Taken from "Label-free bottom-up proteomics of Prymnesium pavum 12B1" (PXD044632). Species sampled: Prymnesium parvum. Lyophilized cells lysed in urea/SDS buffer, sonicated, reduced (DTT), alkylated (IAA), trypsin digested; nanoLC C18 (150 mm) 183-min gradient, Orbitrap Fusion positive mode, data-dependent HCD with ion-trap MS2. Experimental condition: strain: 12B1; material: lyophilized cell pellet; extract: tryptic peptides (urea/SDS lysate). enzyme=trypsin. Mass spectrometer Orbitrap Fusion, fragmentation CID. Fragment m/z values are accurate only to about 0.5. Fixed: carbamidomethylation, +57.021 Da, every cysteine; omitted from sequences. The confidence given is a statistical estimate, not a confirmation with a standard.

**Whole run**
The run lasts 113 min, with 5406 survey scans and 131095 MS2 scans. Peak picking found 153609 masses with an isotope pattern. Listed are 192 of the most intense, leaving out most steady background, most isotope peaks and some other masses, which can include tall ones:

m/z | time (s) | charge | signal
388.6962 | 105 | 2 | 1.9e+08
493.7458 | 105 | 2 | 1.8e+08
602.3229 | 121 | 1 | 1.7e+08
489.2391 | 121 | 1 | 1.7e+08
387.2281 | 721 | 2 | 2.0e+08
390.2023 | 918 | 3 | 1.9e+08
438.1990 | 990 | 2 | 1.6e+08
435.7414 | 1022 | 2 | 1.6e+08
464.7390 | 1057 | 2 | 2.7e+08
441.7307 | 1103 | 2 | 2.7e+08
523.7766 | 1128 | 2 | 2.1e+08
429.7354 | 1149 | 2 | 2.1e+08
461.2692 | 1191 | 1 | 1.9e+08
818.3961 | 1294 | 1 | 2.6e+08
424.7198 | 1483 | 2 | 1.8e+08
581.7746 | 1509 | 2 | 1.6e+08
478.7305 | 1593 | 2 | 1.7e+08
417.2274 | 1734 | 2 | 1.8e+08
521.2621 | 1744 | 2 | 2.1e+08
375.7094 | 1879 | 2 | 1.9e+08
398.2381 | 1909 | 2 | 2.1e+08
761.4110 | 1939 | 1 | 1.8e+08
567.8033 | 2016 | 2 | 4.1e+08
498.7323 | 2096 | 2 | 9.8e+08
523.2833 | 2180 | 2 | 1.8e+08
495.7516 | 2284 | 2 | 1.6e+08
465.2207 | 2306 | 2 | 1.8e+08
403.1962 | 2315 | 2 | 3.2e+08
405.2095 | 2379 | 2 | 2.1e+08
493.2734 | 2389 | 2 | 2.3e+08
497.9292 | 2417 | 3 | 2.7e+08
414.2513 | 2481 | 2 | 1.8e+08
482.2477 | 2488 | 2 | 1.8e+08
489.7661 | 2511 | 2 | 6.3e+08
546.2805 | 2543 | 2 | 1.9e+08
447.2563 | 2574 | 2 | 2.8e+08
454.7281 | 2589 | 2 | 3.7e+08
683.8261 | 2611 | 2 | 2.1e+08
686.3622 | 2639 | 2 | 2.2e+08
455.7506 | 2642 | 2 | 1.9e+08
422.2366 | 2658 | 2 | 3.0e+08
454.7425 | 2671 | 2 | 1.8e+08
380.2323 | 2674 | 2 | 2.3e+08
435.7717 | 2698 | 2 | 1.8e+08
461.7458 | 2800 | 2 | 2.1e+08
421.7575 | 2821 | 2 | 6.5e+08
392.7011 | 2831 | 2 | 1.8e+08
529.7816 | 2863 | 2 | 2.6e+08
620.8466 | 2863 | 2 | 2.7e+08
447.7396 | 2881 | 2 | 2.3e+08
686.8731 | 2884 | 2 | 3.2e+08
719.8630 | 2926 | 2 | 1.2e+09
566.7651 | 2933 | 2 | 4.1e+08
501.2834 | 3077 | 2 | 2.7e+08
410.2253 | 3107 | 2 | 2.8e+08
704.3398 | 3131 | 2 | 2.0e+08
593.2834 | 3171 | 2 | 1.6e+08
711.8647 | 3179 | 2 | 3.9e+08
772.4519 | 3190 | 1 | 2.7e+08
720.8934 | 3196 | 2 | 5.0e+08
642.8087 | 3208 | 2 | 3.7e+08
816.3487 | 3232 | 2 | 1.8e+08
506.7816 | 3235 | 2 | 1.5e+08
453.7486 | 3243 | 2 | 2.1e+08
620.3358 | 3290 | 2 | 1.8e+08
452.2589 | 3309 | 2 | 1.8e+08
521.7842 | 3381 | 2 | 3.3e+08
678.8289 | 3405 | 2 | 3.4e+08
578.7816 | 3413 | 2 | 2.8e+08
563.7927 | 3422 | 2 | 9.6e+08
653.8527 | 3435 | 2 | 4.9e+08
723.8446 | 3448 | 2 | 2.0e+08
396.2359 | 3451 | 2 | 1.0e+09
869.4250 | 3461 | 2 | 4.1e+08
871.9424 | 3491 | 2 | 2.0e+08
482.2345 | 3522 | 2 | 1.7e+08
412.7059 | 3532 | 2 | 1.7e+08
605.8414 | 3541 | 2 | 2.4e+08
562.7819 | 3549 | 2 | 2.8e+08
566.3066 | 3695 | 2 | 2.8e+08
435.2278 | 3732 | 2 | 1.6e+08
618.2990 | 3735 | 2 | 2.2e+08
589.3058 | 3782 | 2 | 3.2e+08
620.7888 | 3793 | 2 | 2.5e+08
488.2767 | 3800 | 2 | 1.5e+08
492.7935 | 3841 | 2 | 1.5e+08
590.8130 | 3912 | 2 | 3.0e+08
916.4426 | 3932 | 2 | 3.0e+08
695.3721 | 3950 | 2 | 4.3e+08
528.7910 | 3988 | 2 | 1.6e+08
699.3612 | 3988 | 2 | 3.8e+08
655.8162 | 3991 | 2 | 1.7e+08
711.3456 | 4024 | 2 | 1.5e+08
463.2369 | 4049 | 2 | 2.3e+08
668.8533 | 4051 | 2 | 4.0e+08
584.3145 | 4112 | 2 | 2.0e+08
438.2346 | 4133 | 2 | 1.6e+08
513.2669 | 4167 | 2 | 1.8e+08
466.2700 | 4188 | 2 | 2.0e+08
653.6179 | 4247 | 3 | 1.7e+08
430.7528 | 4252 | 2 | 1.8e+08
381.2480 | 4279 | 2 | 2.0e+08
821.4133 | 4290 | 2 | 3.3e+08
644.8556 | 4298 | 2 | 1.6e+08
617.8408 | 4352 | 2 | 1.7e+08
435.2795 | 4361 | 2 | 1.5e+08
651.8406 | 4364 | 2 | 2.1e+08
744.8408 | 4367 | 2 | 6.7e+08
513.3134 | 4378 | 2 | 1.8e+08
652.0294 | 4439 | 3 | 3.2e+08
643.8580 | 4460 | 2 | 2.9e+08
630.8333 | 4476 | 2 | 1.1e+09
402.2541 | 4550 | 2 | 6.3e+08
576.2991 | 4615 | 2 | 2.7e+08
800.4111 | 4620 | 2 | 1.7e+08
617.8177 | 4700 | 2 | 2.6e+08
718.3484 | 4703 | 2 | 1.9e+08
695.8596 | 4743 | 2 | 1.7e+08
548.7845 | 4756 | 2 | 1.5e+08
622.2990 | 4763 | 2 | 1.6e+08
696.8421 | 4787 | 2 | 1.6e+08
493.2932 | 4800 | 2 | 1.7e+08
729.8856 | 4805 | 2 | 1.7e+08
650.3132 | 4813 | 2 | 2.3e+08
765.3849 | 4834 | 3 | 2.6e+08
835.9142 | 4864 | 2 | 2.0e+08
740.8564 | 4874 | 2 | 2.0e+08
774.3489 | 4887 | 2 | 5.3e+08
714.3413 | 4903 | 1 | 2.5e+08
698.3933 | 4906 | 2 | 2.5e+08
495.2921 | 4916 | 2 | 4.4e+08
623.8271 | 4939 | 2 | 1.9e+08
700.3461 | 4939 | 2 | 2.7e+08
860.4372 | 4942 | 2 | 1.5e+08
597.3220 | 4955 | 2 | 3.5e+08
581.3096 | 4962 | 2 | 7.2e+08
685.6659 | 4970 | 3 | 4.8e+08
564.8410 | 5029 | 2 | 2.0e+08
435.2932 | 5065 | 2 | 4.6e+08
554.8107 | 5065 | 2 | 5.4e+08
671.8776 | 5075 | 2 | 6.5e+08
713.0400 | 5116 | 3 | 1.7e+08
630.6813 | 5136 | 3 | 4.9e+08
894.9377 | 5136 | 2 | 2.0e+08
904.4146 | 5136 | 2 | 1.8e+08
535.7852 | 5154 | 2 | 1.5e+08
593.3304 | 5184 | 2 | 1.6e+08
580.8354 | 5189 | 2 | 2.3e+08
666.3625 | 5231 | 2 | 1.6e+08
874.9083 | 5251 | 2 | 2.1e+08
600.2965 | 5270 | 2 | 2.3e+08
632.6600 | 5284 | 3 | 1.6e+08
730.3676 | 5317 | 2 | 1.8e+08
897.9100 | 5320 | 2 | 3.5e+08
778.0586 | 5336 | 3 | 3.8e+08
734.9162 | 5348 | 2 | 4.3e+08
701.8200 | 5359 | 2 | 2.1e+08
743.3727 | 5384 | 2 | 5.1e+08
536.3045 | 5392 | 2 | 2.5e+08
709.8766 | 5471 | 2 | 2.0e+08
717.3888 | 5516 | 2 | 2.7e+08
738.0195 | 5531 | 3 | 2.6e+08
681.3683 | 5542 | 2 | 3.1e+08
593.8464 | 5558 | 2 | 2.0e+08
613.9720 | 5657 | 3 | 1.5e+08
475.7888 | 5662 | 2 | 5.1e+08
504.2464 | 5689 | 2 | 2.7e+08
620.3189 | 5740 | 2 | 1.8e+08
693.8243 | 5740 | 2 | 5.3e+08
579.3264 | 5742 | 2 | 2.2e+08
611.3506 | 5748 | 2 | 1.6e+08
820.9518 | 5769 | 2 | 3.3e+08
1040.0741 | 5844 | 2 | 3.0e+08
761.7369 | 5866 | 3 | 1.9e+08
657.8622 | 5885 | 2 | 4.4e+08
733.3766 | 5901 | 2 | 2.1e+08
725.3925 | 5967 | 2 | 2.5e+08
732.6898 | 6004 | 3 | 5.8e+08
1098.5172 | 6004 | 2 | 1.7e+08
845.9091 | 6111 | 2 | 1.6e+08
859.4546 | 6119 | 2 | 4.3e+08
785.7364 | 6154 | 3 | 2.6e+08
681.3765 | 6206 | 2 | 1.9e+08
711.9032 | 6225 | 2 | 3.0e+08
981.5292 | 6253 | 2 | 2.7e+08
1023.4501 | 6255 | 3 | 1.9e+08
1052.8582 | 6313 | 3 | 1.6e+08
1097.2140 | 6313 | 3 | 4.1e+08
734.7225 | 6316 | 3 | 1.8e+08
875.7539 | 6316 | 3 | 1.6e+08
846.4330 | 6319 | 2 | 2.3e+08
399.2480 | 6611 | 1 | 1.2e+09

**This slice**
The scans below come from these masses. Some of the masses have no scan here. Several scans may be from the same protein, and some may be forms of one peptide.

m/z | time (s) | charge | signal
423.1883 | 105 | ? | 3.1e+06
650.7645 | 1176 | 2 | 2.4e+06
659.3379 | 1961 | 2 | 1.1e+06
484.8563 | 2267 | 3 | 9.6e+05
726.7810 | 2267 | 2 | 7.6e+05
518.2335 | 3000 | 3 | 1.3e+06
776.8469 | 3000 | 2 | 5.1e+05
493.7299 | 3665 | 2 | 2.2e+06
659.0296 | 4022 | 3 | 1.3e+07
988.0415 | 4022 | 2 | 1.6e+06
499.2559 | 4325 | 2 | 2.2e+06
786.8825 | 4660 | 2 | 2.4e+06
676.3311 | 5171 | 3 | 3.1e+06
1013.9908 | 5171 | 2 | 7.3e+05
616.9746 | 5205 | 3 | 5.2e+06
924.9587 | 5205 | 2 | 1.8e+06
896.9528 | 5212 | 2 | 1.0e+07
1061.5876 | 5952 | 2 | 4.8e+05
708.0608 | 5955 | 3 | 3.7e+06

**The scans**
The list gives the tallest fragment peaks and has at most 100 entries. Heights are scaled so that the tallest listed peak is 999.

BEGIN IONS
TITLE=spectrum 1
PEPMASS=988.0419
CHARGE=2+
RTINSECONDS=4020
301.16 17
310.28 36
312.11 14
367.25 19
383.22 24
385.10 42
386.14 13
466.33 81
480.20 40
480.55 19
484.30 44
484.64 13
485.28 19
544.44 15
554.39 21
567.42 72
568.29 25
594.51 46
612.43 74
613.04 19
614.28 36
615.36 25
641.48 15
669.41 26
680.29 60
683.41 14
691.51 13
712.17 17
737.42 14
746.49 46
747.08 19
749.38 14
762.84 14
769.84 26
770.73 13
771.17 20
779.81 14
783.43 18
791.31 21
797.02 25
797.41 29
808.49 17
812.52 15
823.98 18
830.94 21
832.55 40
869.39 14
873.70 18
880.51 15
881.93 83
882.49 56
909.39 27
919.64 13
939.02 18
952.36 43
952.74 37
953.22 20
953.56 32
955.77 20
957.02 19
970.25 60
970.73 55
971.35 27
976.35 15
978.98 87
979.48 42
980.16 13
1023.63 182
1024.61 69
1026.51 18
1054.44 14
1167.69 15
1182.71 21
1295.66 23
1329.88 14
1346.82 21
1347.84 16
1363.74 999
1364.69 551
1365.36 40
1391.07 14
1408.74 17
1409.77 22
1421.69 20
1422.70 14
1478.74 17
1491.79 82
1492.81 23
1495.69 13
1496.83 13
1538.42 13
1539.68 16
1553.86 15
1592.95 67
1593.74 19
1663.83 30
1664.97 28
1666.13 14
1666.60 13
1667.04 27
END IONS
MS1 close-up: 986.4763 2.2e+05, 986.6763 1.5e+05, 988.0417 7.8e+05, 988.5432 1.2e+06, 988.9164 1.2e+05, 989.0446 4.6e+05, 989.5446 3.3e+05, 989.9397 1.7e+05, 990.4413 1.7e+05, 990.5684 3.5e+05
Interpreted peaks: 310.28 = y2 +YK, 480.20 = y4 +GL, 567.42 = y5 +S, 680.29 = y6 +L, 909.39 = y8 +TQ, 1023.63 = y9 +N, 1363.74 = y12 +PQD, 1491.79 = y13 +K, 746.49 = y13++, 1592.95 = y14 +T, 797.02 = y14++, 1663.83 = y15 +A, 832.55 = y15++, 881.93 = y16++ +V, 383.22 = b4, 484.30 = b5 +T, 612.43 = b6 +K, 952.74 = b9 +PQD, 1295.66 = b12 +NTQ, 791.31 = y7-NH3, 1346.82 = y12-NH3, 466.33 = b5-H2O, 594.51 = b6-H2O, 978.98 = prec-H2O++, 568.29 = y5 isotope, 1024.61 = y9 isotope, 1347.84 = y12-NH3 isotope, 1364.69 = y12 isotope, 1492.81 = y13 isotope, 1664.97 = y15 isotope
Putative peptide: IVVATKPQDNTQLSGLYK
Chance of being right: 99%

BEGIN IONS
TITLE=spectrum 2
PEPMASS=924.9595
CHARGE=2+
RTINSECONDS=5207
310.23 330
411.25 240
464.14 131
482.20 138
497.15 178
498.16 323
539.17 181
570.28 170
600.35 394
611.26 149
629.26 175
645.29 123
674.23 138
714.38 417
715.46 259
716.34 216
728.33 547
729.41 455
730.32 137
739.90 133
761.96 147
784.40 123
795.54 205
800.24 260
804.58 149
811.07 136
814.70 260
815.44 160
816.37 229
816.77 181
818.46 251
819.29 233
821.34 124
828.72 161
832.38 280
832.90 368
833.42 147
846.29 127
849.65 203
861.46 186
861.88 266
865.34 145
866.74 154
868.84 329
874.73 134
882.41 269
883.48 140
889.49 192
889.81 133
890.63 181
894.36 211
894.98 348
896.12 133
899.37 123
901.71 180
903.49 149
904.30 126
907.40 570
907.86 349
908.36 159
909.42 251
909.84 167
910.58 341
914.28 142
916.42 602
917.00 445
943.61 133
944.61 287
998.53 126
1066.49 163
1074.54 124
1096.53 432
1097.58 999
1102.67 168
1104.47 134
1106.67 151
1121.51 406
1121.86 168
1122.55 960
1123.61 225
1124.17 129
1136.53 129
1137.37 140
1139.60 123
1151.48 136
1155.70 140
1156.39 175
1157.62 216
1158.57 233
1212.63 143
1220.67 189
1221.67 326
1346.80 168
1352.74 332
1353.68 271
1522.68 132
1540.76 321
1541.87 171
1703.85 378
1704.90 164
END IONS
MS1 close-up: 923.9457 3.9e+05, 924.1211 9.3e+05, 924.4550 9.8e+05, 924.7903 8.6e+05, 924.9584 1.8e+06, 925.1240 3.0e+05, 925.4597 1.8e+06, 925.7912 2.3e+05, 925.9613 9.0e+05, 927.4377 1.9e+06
Interpreted peaks: 310.23 = y2 +YK, 411.25 = y3 +T, 498.16 = y4 +S, 629.26 = y5 +M, 728.33 = y6 +V, 1096.53 = y9 +RPD, 868.84 = y14++, 909.42 = b7, 1121.51 = b9 +PD, 1220.67 = b10 +V, 611.26 = y5-H2O, 1104.47 = b9-NH3, 1522.68 = b13-NH3, 497.15 = a4, 916.42 = prec-H2O++
Putative peptide: ITYFLDRPDVMSTYK
Chance of being right: 90%

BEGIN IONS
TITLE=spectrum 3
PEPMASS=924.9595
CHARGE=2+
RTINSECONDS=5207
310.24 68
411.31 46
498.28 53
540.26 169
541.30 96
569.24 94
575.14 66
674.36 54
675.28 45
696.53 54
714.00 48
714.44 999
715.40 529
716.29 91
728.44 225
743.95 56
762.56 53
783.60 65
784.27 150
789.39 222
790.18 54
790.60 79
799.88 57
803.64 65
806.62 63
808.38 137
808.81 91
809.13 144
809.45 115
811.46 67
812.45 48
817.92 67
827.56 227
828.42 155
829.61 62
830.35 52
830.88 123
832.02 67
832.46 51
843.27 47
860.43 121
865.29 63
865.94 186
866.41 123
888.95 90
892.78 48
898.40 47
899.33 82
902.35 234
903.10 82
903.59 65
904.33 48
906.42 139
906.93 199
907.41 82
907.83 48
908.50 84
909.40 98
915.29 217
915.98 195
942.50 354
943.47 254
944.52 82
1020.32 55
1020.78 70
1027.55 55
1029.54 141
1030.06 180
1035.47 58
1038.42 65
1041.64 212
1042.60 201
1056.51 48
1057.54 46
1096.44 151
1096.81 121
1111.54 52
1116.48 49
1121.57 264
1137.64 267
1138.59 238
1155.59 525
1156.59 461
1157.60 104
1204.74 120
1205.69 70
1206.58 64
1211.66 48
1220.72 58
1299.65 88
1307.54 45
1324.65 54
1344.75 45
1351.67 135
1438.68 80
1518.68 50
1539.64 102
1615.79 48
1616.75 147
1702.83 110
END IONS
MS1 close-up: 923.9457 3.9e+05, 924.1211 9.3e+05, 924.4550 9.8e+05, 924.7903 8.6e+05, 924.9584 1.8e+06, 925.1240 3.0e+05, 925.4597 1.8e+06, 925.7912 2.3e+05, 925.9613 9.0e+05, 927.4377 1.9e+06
Same precursor as scan 2 and at about the same time. The peaks in common include scan 2's b7, b9, b10, y2, y3, y4, y6 and y9.
Interpreted peaks: 310.24 = y2 +YK, 411.31 = y3 +T, 498.28 = y4 +S, 728.44 = y6 +VM, 843.27 = y7 +D, 1096.44 = y9 +RP, 1211.66 = y10 +D, 1324.65 = y11 +L, 817.92 = y13++ +YF, 909.40 = b7, 1121.57 = b9 +PD, 1220.72 = b10 +V, 1351.67 = b11 +M, 1438.68 = b12 +S, 1539.64 = b13 +T, 1702.83 = b14 +Y, 1307.54 = y11-NH3, 1616.75 = y13-H2O, 915.98 = prec-H2O++
Putative peptide: ITYFLDRPDVMSTYK
Chance of being right: 90%

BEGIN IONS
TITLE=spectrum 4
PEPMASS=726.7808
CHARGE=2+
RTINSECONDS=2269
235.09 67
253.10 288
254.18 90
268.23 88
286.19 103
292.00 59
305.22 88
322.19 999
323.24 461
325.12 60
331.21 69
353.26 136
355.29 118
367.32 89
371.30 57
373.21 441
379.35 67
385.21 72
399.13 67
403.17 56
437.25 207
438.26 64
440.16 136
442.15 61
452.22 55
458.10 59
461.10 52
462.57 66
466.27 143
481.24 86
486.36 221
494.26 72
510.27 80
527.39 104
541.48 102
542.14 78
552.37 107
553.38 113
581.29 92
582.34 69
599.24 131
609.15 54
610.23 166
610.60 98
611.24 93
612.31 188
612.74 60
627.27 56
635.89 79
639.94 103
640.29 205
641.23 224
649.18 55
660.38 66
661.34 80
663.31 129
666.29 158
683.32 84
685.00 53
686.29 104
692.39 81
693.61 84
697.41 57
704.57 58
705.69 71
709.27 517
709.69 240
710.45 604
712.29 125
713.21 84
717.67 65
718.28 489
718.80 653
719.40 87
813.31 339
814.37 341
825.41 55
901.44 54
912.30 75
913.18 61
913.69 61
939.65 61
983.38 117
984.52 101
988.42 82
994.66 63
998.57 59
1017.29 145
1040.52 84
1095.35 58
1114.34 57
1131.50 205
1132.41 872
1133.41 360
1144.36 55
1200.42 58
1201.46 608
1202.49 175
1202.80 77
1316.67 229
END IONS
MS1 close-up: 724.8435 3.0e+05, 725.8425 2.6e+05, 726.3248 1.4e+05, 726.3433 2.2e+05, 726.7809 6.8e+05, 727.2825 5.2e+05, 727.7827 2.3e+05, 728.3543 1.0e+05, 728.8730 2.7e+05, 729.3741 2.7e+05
Interpreted peaks: 322.19 = y2 +FR, 437.25 = y3 +D, 552.37 = y4 +D, 712.29 = y5 +C, 813.31 = y6 +T, 983.38 = y8 +AV, 1200.42 = y10 +GC, 253.10 = b2 +HD, 640.29 = b6, 901.44 = b8 +TC, 1131.50 = b10 +DD, 639.94 = b11++ +F, 305.22 = y2-NH3, 235.09 = b2-H2O, 452.22 = b4-H2O, 442.15 = a4, 612.31 = a6, 988.42 = a9, 718.28 = prec-H2O++, 438.26 = y3 isotope
Putative peptide: HDGCAVTCDDFR
Chance of being right: 99%

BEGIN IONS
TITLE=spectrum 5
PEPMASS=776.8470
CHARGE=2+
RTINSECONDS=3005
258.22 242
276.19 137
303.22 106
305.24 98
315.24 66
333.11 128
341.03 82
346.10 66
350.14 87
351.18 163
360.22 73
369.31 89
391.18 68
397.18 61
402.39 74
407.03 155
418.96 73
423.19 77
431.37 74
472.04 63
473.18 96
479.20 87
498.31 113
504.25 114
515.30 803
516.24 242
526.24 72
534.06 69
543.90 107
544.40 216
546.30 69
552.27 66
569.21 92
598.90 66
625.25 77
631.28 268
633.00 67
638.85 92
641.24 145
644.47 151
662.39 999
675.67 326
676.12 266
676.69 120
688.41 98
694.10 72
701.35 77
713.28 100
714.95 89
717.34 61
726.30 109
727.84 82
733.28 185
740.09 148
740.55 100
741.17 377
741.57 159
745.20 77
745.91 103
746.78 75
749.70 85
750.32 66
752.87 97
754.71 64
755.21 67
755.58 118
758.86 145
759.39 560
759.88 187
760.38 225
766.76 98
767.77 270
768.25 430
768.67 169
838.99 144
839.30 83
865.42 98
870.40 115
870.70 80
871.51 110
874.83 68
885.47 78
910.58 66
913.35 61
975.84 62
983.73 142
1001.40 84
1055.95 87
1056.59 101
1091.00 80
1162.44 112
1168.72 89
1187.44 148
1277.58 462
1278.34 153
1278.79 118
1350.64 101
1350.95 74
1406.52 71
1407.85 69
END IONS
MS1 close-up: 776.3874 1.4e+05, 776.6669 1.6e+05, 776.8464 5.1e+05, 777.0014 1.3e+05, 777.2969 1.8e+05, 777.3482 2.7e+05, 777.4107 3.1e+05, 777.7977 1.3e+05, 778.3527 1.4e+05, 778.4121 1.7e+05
Interpreted peaks: 276.19 = y2 +EK, 391.18 = y3 +D, 504.25 = y4 +L, 641.24 = y5 +H, 870.40 = y7 +TQ, 1001.40 = y8 +M, 1187.44 = y10 +GE, 1350.64 = y11 +Y, 675.67 = y11++, 726.30 = y12++ +T, 423.19 = b4, 552.27 = b5 +E, 1162.44 = b10, 1277.58 = b11 +D, 1406.52 = b12 +E, 534.06 = b5-H2O, 768.25 = prec-H2O++
Putative peptide: TTYGEMTQHLDEK
Chance of being right: 99%

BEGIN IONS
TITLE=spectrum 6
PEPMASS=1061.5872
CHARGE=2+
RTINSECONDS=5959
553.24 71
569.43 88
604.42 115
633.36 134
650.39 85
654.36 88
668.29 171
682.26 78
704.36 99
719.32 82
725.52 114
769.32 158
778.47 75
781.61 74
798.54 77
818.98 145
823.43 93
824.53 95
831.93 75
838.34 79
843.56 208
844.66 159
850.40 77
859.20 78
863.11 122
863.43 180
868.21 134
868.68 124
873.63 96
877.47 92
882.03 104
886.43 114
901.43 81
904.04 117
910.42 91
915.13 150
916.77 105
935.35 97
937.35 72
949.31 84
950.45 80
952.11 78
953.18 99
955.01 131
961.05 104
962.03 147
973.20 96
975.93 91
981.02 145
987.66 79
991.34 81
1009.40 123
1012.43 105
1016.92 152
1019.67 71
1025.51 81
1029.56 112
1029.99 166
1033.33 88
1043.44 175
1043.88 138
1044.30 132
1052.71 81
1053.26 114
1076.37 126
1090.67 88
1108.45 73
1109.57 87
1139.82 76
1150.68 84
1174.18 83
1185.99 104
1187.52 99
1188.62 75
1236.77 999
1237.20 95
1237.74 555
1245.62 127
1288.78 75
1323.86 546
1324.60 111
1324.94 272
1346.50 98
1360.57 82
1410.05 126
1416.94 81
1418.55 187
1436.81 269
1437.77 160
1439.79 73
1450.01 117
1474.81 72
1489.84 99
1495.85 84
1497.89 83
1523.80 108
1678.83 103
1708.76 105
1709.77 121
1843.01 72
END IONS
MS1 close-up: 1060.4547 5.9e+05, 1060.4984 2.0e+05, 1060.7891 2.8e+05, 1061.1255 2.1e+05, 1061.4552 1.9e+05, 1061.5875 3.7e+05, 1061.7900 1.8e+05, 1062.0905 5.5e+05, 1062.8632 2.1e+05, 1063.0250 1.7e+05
Interpreted peaks: 633.36 = y5, 843.56 = y7 +PL, 1139.82 = y10 +PAK, 1236.77 = y11 +P, 1323.86 = y12 +S, 1436.81 = y13 +L, 818.98 = y15++ +TV, 904.04 = y17++ +GL, 1033.33 = y19++ +EE, 886.43 = b9, 1489.84 = b15, 668.29 = b7-H2O, 781.61 = b8-H2O, 1052.71 = prec-H2O++, 1437.77 = y13 isotope
Putative peptide: GEEGLTVLSPPAKPLPFELK
Chance of being right: 90%

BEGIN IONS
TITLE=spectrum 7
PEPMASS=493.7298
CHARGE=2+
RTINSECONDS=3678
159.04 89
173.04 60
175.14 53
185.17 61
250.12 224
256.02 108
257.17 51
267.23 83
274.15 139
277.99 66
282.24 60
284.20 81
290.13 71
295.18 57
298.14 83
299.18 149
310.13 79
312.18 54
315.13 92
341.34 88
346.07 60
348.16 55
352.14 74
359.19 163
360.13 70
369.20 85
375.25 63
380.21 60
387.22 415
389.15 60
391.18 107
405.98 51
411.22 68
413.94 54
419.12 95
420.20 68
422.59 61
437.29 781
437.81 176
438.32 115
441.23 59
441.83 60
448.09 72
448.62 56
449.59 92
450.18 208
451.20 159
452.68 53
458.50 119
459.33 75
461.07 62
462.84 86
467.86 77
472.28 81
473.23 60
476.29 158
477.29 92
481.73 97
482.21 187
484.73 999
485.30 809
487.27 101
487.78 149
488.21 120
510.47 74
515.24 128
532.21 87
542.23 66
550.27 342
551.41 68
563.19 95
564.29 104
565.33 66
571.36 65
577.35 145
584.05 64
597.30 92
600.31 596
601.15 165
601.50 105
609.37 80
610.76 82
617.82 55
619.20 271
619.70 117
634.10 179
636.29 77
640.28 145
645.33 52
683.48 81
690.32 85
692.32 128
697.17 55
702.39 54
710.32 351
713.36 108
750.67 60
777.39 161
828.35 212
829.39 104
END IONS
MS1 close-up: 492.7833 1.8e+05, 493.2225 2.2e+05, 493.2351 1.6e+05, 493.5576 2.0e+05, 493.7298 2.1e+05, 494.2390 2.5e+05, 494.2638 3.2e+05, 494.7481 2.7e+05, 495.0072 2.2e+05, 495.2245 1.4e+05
Interpreted peaks: 175.14 = y1 +R, 290.13 = y2 +D, 437.29 = y3 +F, 600.31 = y4 +Y, 713.36 = y5 +L, 828.35 = y6 +D, 159.04 = b2 +GT, 274.15 = b3 +D, 387.22 = b4 +L, 550.27 = b5 +Y, 369.20 = b4-H2O, 484.73 = prec-H2O++, 551.41 = b5 isotope, 601.15 = y4 isotope, 829.39 = y6 isotope
Putative peptide: GTDLYFDR
Chance of being right: 99%

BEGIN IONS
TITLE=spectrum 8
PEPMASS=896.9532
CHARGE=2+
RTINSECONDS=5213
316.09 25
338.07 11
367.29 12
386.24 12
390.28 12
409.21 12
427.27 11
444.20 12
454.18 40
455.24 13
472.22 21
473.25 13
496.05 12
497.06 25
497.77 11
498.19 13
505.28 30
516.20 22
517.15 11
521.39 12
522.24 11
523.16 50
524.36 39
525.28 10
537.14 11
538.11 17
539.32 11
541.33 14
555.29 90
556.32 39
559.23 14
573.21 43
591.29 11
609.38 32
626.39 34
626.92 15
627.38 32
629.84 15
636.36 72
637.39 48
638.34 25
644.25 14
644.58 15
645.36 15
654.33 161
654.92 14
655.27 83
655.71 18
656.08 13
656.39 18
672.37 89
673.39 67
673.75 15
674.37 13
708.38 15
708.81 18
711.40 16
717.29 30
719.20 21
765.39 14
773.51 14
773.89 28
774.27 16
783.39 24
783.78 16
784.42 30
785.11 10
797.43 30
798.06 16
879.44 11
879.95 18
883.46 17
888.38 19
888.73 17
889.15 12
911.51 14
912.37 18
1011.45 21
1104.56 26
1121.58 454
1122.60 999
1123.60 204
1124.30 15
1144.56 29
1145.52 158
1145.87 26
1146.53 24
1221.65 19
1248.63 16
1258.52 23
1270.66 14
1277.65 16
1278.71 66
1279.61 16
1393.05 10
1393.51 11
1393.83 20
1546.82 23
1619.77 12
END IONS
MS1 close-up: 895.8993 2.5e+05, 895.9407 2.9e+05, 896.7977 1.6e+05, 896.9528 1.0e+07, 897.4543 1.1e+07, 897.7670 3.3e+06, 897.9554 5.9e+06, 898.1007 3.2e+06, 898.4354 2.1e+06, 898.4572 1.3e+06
Interpreted peaks: 783.39 = y7, 1121.58 = y10 +PLQ, 516.20 = b5, 573.21 = b6 +G, 672.37 = b7 +V, 636.36 = y6-H2O, 1104.56 = y10-NH3, 555.29 = b6-H2O, 1122.60 = b11-NH3, 654.33 = y6 or b7-H2O, 556.32 = b6-H2O isotope, 1123.60 = b11-NH3 isotope
Putative peptide: SISLDGVPLQEGTGYTR
Chance of being right: 99%

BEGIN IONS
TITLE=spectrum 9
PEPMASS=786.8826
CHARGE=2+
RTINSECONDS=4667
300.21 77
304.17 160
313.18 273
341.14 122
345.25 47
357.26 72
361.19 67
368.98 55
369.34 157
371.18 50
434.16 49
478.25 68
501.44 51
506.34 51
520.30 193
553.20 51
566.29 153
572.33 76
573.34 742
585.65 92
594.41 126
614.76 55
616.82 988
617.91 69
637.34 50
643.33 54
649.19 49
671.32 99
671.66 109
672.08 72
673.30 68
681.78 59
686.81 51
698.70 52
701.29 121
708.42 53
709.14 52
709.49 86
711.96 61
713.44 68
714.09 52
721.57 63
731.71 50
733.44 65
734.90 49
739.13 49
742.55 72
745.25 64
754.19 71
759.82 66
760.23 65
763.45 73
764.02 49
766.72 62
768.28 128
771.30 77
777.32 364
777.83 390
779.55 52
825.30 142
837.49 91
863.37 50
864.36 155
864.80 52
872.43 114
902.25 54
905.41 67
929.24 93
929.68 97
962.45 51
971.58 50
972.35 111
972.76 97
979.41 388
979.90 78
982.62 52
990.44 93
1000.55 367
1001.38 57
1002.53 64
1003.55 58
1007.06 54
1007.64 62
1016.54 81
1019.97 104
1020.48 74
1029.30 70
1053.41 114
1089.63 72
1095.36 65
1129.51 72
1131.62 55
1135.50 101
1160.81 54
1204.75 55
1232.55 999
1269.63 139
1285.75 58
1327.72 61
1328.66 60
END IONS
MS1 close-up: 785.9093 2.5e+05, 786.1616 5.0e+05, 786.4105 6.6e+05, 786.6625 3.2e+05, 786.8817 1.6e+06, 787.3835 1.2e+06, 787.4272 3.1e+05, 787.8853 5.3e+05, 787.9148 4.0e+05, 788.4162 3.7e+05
Interpreted peaks: 304.17 = y2 +ER, 573.34 = y5 +PGD, 701.29 = y6 +Q, 864.36 = y7 +Y, 979.41 = y8 +D, 1135.50 = y10 +GV, 1232.55 = y11 +P, 616.82 = y11++, 341.14 = b4, 594.41 = b7 +PGV, 709.49 = b8 +D, 872.43 = b9 +Y, 1000.55 = b10 +Q, 1269.63 = b13 +PGD, 962.45 = y8-NH3, 1327.72 = y12-H2O, 313.18 = a4, 777.83 = prec-H2O++, 1001.38 = b10 isotope
Putative peptide: LGGLPGVDYQPGDER
Chance of being right: 99%

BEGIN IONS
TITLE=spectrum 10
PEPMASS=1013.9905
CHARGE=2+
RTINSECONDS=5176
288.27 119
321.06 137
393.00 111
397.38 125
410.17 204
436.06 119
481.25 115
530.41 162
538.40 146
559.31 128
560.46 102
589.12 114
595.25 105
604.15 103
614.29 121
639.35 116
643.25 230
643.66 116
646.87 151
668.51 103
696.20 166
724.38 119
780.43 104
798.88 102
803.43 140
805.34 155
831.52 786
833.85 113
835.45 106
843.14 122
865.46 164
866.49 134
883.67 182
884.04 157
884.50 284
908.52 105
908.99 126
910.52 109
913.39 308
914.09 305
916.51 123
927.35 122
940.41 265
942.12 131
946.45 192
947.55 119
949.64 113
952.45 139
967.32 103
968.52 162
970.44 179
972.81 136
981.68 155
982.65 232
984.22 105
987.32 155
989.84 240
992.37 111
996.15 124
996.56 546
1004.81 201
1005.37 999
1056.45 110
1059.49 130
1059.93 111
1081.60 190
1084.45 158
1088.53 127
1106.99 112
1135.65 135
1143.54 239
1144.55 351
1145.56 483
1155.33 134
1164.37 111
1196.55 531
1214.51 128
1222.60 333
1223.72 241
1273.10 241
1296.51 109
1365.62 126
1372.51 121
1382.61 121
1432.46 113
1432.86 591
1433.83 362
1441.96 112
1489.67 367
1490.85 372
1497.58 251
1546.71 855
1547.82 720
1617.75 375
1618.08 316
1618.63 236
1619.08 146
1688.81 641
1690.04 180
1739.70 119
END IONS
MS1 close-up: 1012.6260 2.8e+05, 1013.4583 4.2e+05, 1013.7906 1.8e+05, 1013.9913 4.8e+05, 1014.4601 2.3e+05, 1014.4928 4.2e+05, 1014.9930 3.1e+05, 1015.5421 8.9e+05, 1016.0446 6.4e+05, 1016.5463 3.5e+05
Interpreted peaks: 288.27 = y2 +LR, 831.52 = y7, 946.45 = y8 +D, 1059.49 = y9 +L, 1222.60 = y10 +Y, 668.51 = y11++ +L, 1432.86 = y12 +P, 1489.67 = y13 +G, 1546.71 = y14 +G, 1617.75 = y15 +A, 1688.81 = y16 +A, 913.39 = y17++ +H, 970.44 = y18++ +N, 410.17 = b4, 481.25 = b5 +A, 595.25 = b7 +GG, 805.34 = b9 +PL, 968.52 = b10 +Y, 1081.60 = b11 +L, 1196.55 = b12 +D, 1382.61 = b14 +GE, 1497.58 = b15 +D, 1739.70 = b17 +LE, 321.06 = b3-H2O, 1365.62 = b14-NH3, 940.41 = a10, 530.41 = y4 or y9++, 1005.37 = prec-H2O++, 947.55 = y8 isotope, 1223.72 = y10 isotope, 1433.83 = y12 isotope, 1490.85 = y13 isotope, 1547.82 = y14 isotope
Putative peptide: SNHAAGGPLYLDGEDLELR
Chance of being right: 99%

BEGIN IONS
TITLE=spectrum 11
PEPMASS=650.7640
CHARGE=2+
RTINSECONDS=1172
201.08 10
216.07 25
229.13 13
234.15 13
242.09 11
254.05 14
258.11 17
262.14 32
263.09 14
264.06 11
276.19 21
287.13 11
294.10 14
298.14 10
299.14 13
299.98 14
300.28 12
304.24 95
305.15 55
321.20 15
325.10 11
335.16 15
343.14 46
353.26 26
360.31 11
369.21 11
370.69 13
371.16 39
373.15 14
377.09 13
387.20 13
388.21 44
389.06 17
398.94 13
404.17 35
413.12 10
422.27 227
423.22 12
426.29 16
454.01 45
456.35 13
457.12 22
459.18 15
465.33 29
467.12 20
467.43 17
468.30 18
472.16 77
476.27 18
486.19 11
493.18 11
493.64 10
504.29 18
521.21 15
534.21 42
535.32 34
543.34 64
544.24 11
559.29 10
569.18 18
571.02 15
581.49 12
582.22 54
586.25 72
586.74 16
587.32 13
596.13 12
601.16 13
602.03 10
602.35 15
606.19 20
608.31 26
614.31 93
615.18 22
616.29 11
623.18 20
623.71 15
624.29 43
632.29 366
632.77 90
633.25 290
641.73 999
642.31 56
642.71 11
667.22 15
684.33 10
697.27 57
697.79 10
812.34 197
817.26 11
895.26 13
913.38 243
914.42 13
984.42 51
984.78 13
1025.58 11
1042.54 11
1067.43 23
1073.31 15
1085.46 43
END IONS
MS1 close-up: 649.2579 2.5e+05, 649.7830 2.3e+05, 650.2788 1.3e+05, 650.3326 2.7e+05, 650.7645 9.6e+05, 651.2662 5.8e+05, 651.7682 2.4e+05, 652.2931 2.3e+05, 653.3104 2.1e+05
Interpreted peaks: 304.24 = y2 +ER, 582.22 = y4 +DY, 697.27 = y5 +D, 812.34 = y6 +D, 913.38 = y7 +T, 457.12 = y7++, 984.42 = y8 +A, 1085.46 = y9 +T, 543.34 = y9++, 216.07 = b2 +QS, 388.21 = b4 +TA, 1067.43 = y9-H2O, 534.21 = y9-H2O++, 371.16 = b4-NH3, 472.16 = b5-NH3, 586.25 = b6-H2O, 641.73 = prec-H2O++, 914.42 = y7 isotope
Putative peptide: QSTATDDDYER
Chance of being right: 99%

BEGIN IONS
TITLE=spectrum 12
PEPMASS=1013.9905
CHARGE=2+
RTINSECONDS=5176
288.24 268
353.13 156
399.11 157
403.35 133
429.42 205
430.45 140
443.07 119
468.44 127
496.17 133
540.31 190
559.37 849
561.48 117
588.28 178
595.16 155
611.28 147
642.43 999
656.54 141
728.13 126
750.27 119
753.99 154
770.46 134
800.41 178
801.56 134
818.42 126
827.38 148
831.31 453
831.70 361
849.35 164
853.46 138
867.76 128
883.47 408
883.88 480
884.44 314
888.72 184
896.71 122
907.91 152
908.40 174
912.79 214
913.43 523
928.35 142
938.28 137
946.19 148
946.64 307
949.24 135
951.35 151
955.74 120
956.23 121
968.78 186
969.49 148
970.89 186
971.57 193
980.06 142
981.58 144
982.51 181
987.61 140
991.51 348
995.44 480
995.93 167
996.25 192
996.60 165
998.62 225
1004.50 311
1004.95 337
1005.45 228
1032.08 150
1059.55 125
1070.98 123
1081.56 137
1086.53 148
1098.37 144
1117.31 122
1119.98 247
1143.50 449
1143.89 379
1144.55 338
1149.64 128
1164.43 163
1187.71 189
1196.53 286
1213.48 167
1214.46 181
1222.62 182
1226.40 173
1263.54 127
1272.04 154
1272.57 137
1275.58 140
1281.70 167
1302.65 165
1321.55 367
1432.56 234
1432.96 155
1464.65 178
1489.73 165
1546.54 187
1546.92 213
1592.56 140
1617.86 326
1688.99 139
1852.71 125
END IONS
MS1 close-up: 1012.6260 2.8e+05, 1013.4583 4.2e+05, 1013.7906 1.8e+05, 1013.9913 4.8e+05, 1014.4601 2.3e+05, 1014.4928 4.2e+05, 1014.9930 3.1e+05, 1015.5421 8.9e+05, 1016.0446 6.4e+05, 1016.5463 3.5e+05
The same precursor as scan 10 and at about the same time. Recurring here: that scan's y8, y9, y10, y13, y14, y15, y16 and y17++.
Interpreted peaks: 288.24 = y2 +LR, 831.31 = y7, 946.64 = y8 +D, 1059.55 = y9 +L, 1222.62 = y10 +Y, 1489.73 = y13 +GPL, 1546.92 = y14 +G, 1617.86 = y15 +A, 1688.99 = y16 +A, 913.43 = y17++ +H, 595.16 = b7, 1081.56 = b11, 1196.53 = b12 +D, 1852.71 = b18, 1004.95 = prec-H2O++
Putative peptide: SNHAAGGPLYLDGEDLELR
Chance of being right: 99%

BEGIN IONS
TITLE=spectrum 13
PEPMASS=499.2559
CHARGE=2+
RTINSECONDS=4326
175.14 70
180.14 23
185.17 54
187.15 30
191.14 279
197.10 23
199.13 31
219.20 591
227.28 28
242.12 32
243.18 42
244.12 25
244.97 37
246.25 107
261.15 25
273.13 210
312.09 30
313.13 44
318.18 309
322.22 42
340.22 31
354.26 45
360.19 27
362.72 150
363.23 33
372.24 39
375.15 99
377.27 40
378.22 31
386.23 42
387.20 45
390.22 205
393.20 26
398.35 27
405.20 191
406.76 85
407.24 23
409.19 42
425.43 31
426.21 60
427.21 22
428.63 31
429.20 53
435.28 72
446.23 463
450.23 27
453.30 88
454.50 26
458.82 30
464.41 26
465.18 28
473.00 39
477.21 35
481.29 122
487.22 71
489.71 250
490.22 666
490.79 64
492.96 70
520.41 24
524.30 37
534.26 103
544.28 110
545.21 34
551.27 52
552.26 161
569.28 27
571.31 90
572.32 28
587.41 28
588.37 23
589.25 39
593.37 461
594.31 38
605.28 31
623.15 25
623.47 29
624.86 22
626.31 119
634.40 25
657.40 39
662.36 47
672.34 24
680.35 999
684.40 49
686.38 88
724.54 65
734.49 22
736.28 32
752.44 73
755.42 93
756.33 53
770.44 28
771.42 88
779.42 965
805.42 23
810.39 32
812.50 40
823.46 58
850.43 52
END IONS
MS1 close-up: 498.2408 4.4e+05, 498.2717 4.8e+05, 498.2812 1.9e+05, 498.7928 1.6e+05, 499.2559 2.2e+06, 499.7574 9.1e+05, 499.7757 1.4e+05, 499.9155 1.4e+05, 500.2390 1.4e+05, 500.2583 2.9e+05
Interpreted peaks: 175.14 = y1 +R, 246.25 = y2 +A, 375.15 = y3 +E, 446.23 = y4 +A, 593.37 = y5 +F, 680.35 = y6 +S, 779.42 = y7 +V, 390.22 = y7++, 850.43 = y8 +A, 219.20 = b2 +FA, 318.18 = b3 +V, 405.20 = b4 +S, 552.26 = b5 +F, 752.44 = b7 +AE, 823.46 = b8 +A, 429.20 = y4-NH3, 662.36 = y6-H2O, 387.20 = b4-H2O, 534.26 = b5-H2O, 605.28 = b6-H2O, 805.42 = b8-H2O, 191.14 = a2, 490.22 = prec-H2O++, 594.31 = y5 isotope
Putative peptide: FAVSFAEAR
Chance of being right: 99%

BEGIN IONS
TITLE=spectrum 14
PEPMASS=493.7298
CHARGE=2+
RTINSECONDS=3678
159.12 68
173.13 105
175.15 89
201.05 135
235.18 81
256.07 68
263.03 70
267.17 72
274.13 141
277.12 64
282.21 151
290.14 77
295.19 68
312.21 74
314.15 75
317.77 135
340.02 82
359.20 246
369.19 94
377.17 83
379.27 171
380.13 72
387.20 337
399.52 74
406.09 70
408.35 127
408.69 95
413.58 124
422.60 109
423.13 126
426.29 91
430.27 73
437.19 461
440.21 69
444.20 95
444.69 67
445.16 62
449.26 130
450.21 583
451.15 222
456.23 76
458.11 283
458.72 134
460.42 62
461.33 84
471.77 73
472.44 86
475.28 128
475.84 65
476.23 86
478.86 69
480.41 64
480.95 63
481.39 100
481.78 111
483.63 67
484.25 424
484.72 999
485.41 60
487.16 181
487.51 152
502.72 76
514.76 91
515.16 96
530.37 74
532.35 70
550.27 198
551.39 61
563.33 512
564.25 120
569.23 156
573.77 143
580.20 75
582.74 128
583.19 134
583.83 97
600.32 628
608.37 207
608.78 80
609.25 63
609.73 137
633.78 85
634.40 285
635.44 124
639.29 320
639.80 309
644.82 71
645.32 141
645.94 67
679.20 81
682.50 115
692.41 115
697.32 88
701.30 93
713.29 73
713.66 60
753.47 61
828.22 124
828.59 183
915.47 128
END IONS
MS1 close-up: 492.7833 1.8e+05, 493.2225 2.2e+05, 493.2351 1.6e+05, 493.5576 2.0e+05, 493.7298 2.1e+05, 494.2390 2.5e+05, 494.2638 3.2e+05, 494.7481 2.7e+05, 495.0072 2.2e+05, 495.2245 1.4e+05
Same precursor as scan 7 and at about the same time. The peaks in common include scan 7's b3, b4, b5, y1, y2, y3, y4 and y5.
Interpreted peaks: 175.15 = y1 +R, 290.14 = y2 +D, 437.19 = y3 +F, 600.32 = y4 +Y, 713.29 = y5 +L, 159.12 = b2 +GT, 274.13 = b3 +D, 387.20 = b4 +L, 550.27 = b5 +Y, 697.32 = b6 +F, 256.07 = b3-H2O, 369.19 = b4-H2O, 532.35 = b5-H2O, 484.72 = prec-H2O++, 551.39 = b5 isotope
Putative peptide: GTDLYFDR
Chance of being right: 99%

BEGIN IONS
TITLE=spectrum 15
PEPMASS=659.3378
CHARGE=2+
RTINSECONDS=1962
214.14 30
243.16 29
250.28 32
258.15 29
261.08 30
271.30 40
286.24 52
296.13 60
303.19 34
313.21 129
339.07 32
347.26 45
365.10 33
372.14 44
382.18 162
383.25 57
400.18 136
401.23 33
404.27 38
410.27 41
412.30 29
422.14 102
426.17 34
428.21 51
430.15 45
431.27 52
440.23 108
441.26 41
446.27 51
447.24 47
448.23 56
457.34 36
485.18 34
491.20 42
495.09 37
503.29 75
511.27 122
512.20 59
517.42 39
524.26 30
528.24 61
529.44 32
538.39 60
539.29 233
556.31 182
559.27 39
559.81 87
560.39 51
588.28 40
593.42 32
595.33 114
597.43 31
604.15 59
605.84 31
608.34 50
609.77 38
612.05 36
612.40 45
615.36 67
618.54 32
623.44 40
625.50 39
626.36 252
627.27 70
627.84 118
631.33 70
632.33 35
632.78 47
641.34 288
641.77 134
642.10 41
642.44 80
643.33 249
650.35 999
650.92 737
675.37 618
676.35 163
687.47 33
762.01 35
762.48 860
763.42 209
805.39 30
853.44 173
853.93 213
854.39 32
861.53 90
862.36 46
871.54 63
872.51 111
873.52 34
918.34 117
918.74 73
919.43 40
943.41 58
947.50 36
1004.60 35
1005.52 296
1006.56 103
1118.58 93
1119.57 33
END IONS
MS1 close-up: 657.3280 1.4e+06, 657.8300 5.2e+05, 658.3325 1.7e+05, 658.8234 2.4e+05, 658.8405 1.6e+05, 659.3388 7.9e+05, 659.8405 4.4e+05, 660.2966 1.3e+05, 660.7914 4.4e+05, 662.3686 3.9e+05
Interpreted peaks: 303.19 = y2 +QR, 404.27 = y3 +T, 491.20 = y4 +S, 675.37 = y6 +PS, 762.48 = y7 +S, 861.53 = y8 +V, 918.34 = y9 +G, 1005.52 = y10 +S, 1118.58 = y11 +L, 559.81 = y11++, 595.33 = y12++ +A, 313.21 = b3 +QAL, 400.18 = b4 +S, 457.34 = b5 +G, 556.31 = b6 +V, 643.33 = b7 +S, 296.13 = b3-NH3, 382.18 = b4-H2O, 440.23 = b5-NH3, 538.39 = b6-H2O, 539.29 = b6-NH3, 626.36 = b7-NH3, 615.36 = a7, 650.35 = prec-H2O++, 401.23 = b4 isotope, 441.26 = b5-NH3 isotope, 627.27 = b7-NH3 isotope, 676.35 = y6 isotope, 763.42 = y7 isotope, 862.36 = y8 isotope, 1006.56 = y10 isotope, 1119.57 = y11 isotope
Putative peptide: QALSGVSPSSTQR
Chance of being right: 99%

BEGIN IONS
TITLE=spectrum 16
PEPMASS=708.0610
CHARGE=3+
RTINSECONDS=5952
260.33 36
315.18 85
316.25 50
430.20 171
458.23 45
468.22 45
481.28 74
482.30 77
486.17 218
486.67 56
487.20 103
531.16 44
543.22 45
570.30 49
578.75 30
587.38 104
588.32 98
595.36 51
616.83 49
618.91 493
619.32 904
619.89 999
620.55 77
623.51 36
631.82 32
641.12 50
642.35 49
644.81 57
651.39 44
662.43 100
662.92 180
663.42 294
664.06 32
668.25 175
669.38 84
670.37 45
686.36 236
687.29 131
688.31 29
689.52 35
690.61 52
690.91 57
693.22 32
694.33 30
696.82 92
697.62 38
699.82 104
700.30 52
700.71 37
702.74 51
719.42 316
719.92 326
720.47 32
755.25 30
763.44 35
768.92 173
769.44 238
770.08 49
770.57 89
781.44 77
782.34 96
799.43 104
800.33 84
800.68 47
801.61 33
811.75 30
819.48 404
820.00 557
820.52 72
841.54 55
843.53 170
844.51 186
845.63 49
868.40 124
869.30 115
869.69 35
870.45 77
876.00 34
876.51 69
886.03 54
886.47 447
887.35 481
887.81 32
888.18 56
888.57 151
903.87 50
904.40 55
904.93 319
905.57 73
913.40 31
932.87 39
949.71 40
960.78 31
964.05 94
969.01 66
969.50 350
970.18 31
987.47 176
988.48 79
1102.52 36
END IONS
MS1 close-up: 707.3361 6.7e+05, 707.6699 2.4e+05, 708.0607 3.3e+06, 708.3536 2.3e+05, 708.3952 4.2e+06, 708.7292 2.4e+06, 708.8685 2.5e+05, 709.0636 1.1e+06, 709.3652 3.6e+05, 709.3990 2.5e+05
The same neutral mass as scan 6, in a different charge state and at about the same time. Recurring here: scan 6's b9, y7 and y15++.
Interpreted peaks: 260.33 = y2 +LK, 843.53 = y7, 619.32 = y11++, 662.43 = y12++ +S, 719.42 = y13++ +L, 768.92 = y14++ +V, 819.48 = y15++ +T, 486.17 = b5, 587.38 = b6 +T, 686.36 = b7 +V, 799.43 = b8 +L, 886.47 = b9 +S, 668.25 = b7-H2O, 781.44 = b8-H2O, 868.40 = b9-H2O, 669.38 = b7-H2O isotope, 687.29 = b7 isotope
Putative peptide: GEEGLTVLSPPAKPLPFELK
Chance of being right: 99%

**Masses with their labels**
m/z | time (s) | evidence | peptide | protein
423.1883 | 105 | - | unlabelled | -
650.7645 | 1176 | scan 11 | QSTATDDDYER | Aminopeptidase N (A0AB34IX24)
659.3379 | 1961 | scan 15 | QALSGVSPSSTQR | Flagellar associated protein (A0AB34IB28)
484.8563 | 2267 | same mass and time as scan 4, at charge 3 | HDGCAVTCDDFR | Aminopeptidase N (A0AB34IX24)
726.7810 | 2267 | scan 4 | HDGCAVTCDDFR | Aminopeptidase N (A0AB34IX24)
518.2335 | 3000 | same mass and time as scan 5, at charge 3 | TTYGEMTQHLDEK | Flagellar associated protein (A0AB34IB28)
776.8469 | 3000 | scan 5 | TTYGEMTQHLDEK | Flagellar associated protein (A0AB34IB28)
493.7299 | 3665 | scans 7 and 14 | GTDLYFDR | Aminopeptidase N (A0AB34IX24)
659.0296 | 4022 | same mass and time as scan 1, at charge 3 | IVVATKPQDNTQLSGLYK | Aminopeptidase N (A0AB34IX24)
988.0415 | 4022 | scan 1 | IVVATKPQDNTQLSGLYK | Aminopeptidase N (A0AB34IX24)
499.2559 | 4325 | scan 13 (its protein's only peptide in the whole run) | FAVSFAEAR | Uncharacterized protein (A0AB34IXB1) (rests on one peptide)
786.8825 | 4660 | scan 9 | LGGLPGVDYQPGDER | Flagellar associated protein (A0AB34IB28)
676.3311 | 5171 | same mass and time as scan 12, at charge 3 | SNHAAGGPLYLDGEDLELR | Aminopeptidase N (A0AB34IX24)
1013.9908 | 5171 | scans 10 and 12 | SNHAAGGPLYLDGEDLELR | Aminopeptidase N (A0AB34IX24)
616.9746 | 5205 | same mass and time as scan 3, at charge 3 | ITYFLDRPDVMSTYK | Aminopeptidase N (A0AB34IX24)
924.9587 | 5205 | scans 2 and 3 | ITYFLDRPDVMSTYK | Aminopeptidase N (A0AB34IX24)
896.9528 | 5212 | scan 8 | SISLDGVPLQEGTGYTR | Aminopeptidase N (A0AB34IX24)
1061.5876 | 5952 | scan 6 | GEEGLTVLSPPAKPLPFELK | Aminopeptidase N (A0AB34IX24)
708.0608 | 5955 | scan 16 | GEEGLTVLSPPAKPLPFELK | Aminopeptidase N (A0AB34IX24)

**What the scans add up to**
- Scans 1, 2, 3, 4, 6, 7, 8, 10, 11, 12, 14 and 16: 8 peptides of Aminopeptidase N (AB1Y20_007280, A0AB34IX24). These scans cover residues 73-146, 163-177, 315-325 and 438-457 of its 907 residues.
- Scans 5, 9 and 15: 3 peptides of Flagellar associated protein (AB1Y20_016575, A0AB34IB28). These scans cover residues 184-196, 234-248 and 291-303 of its 412 residues.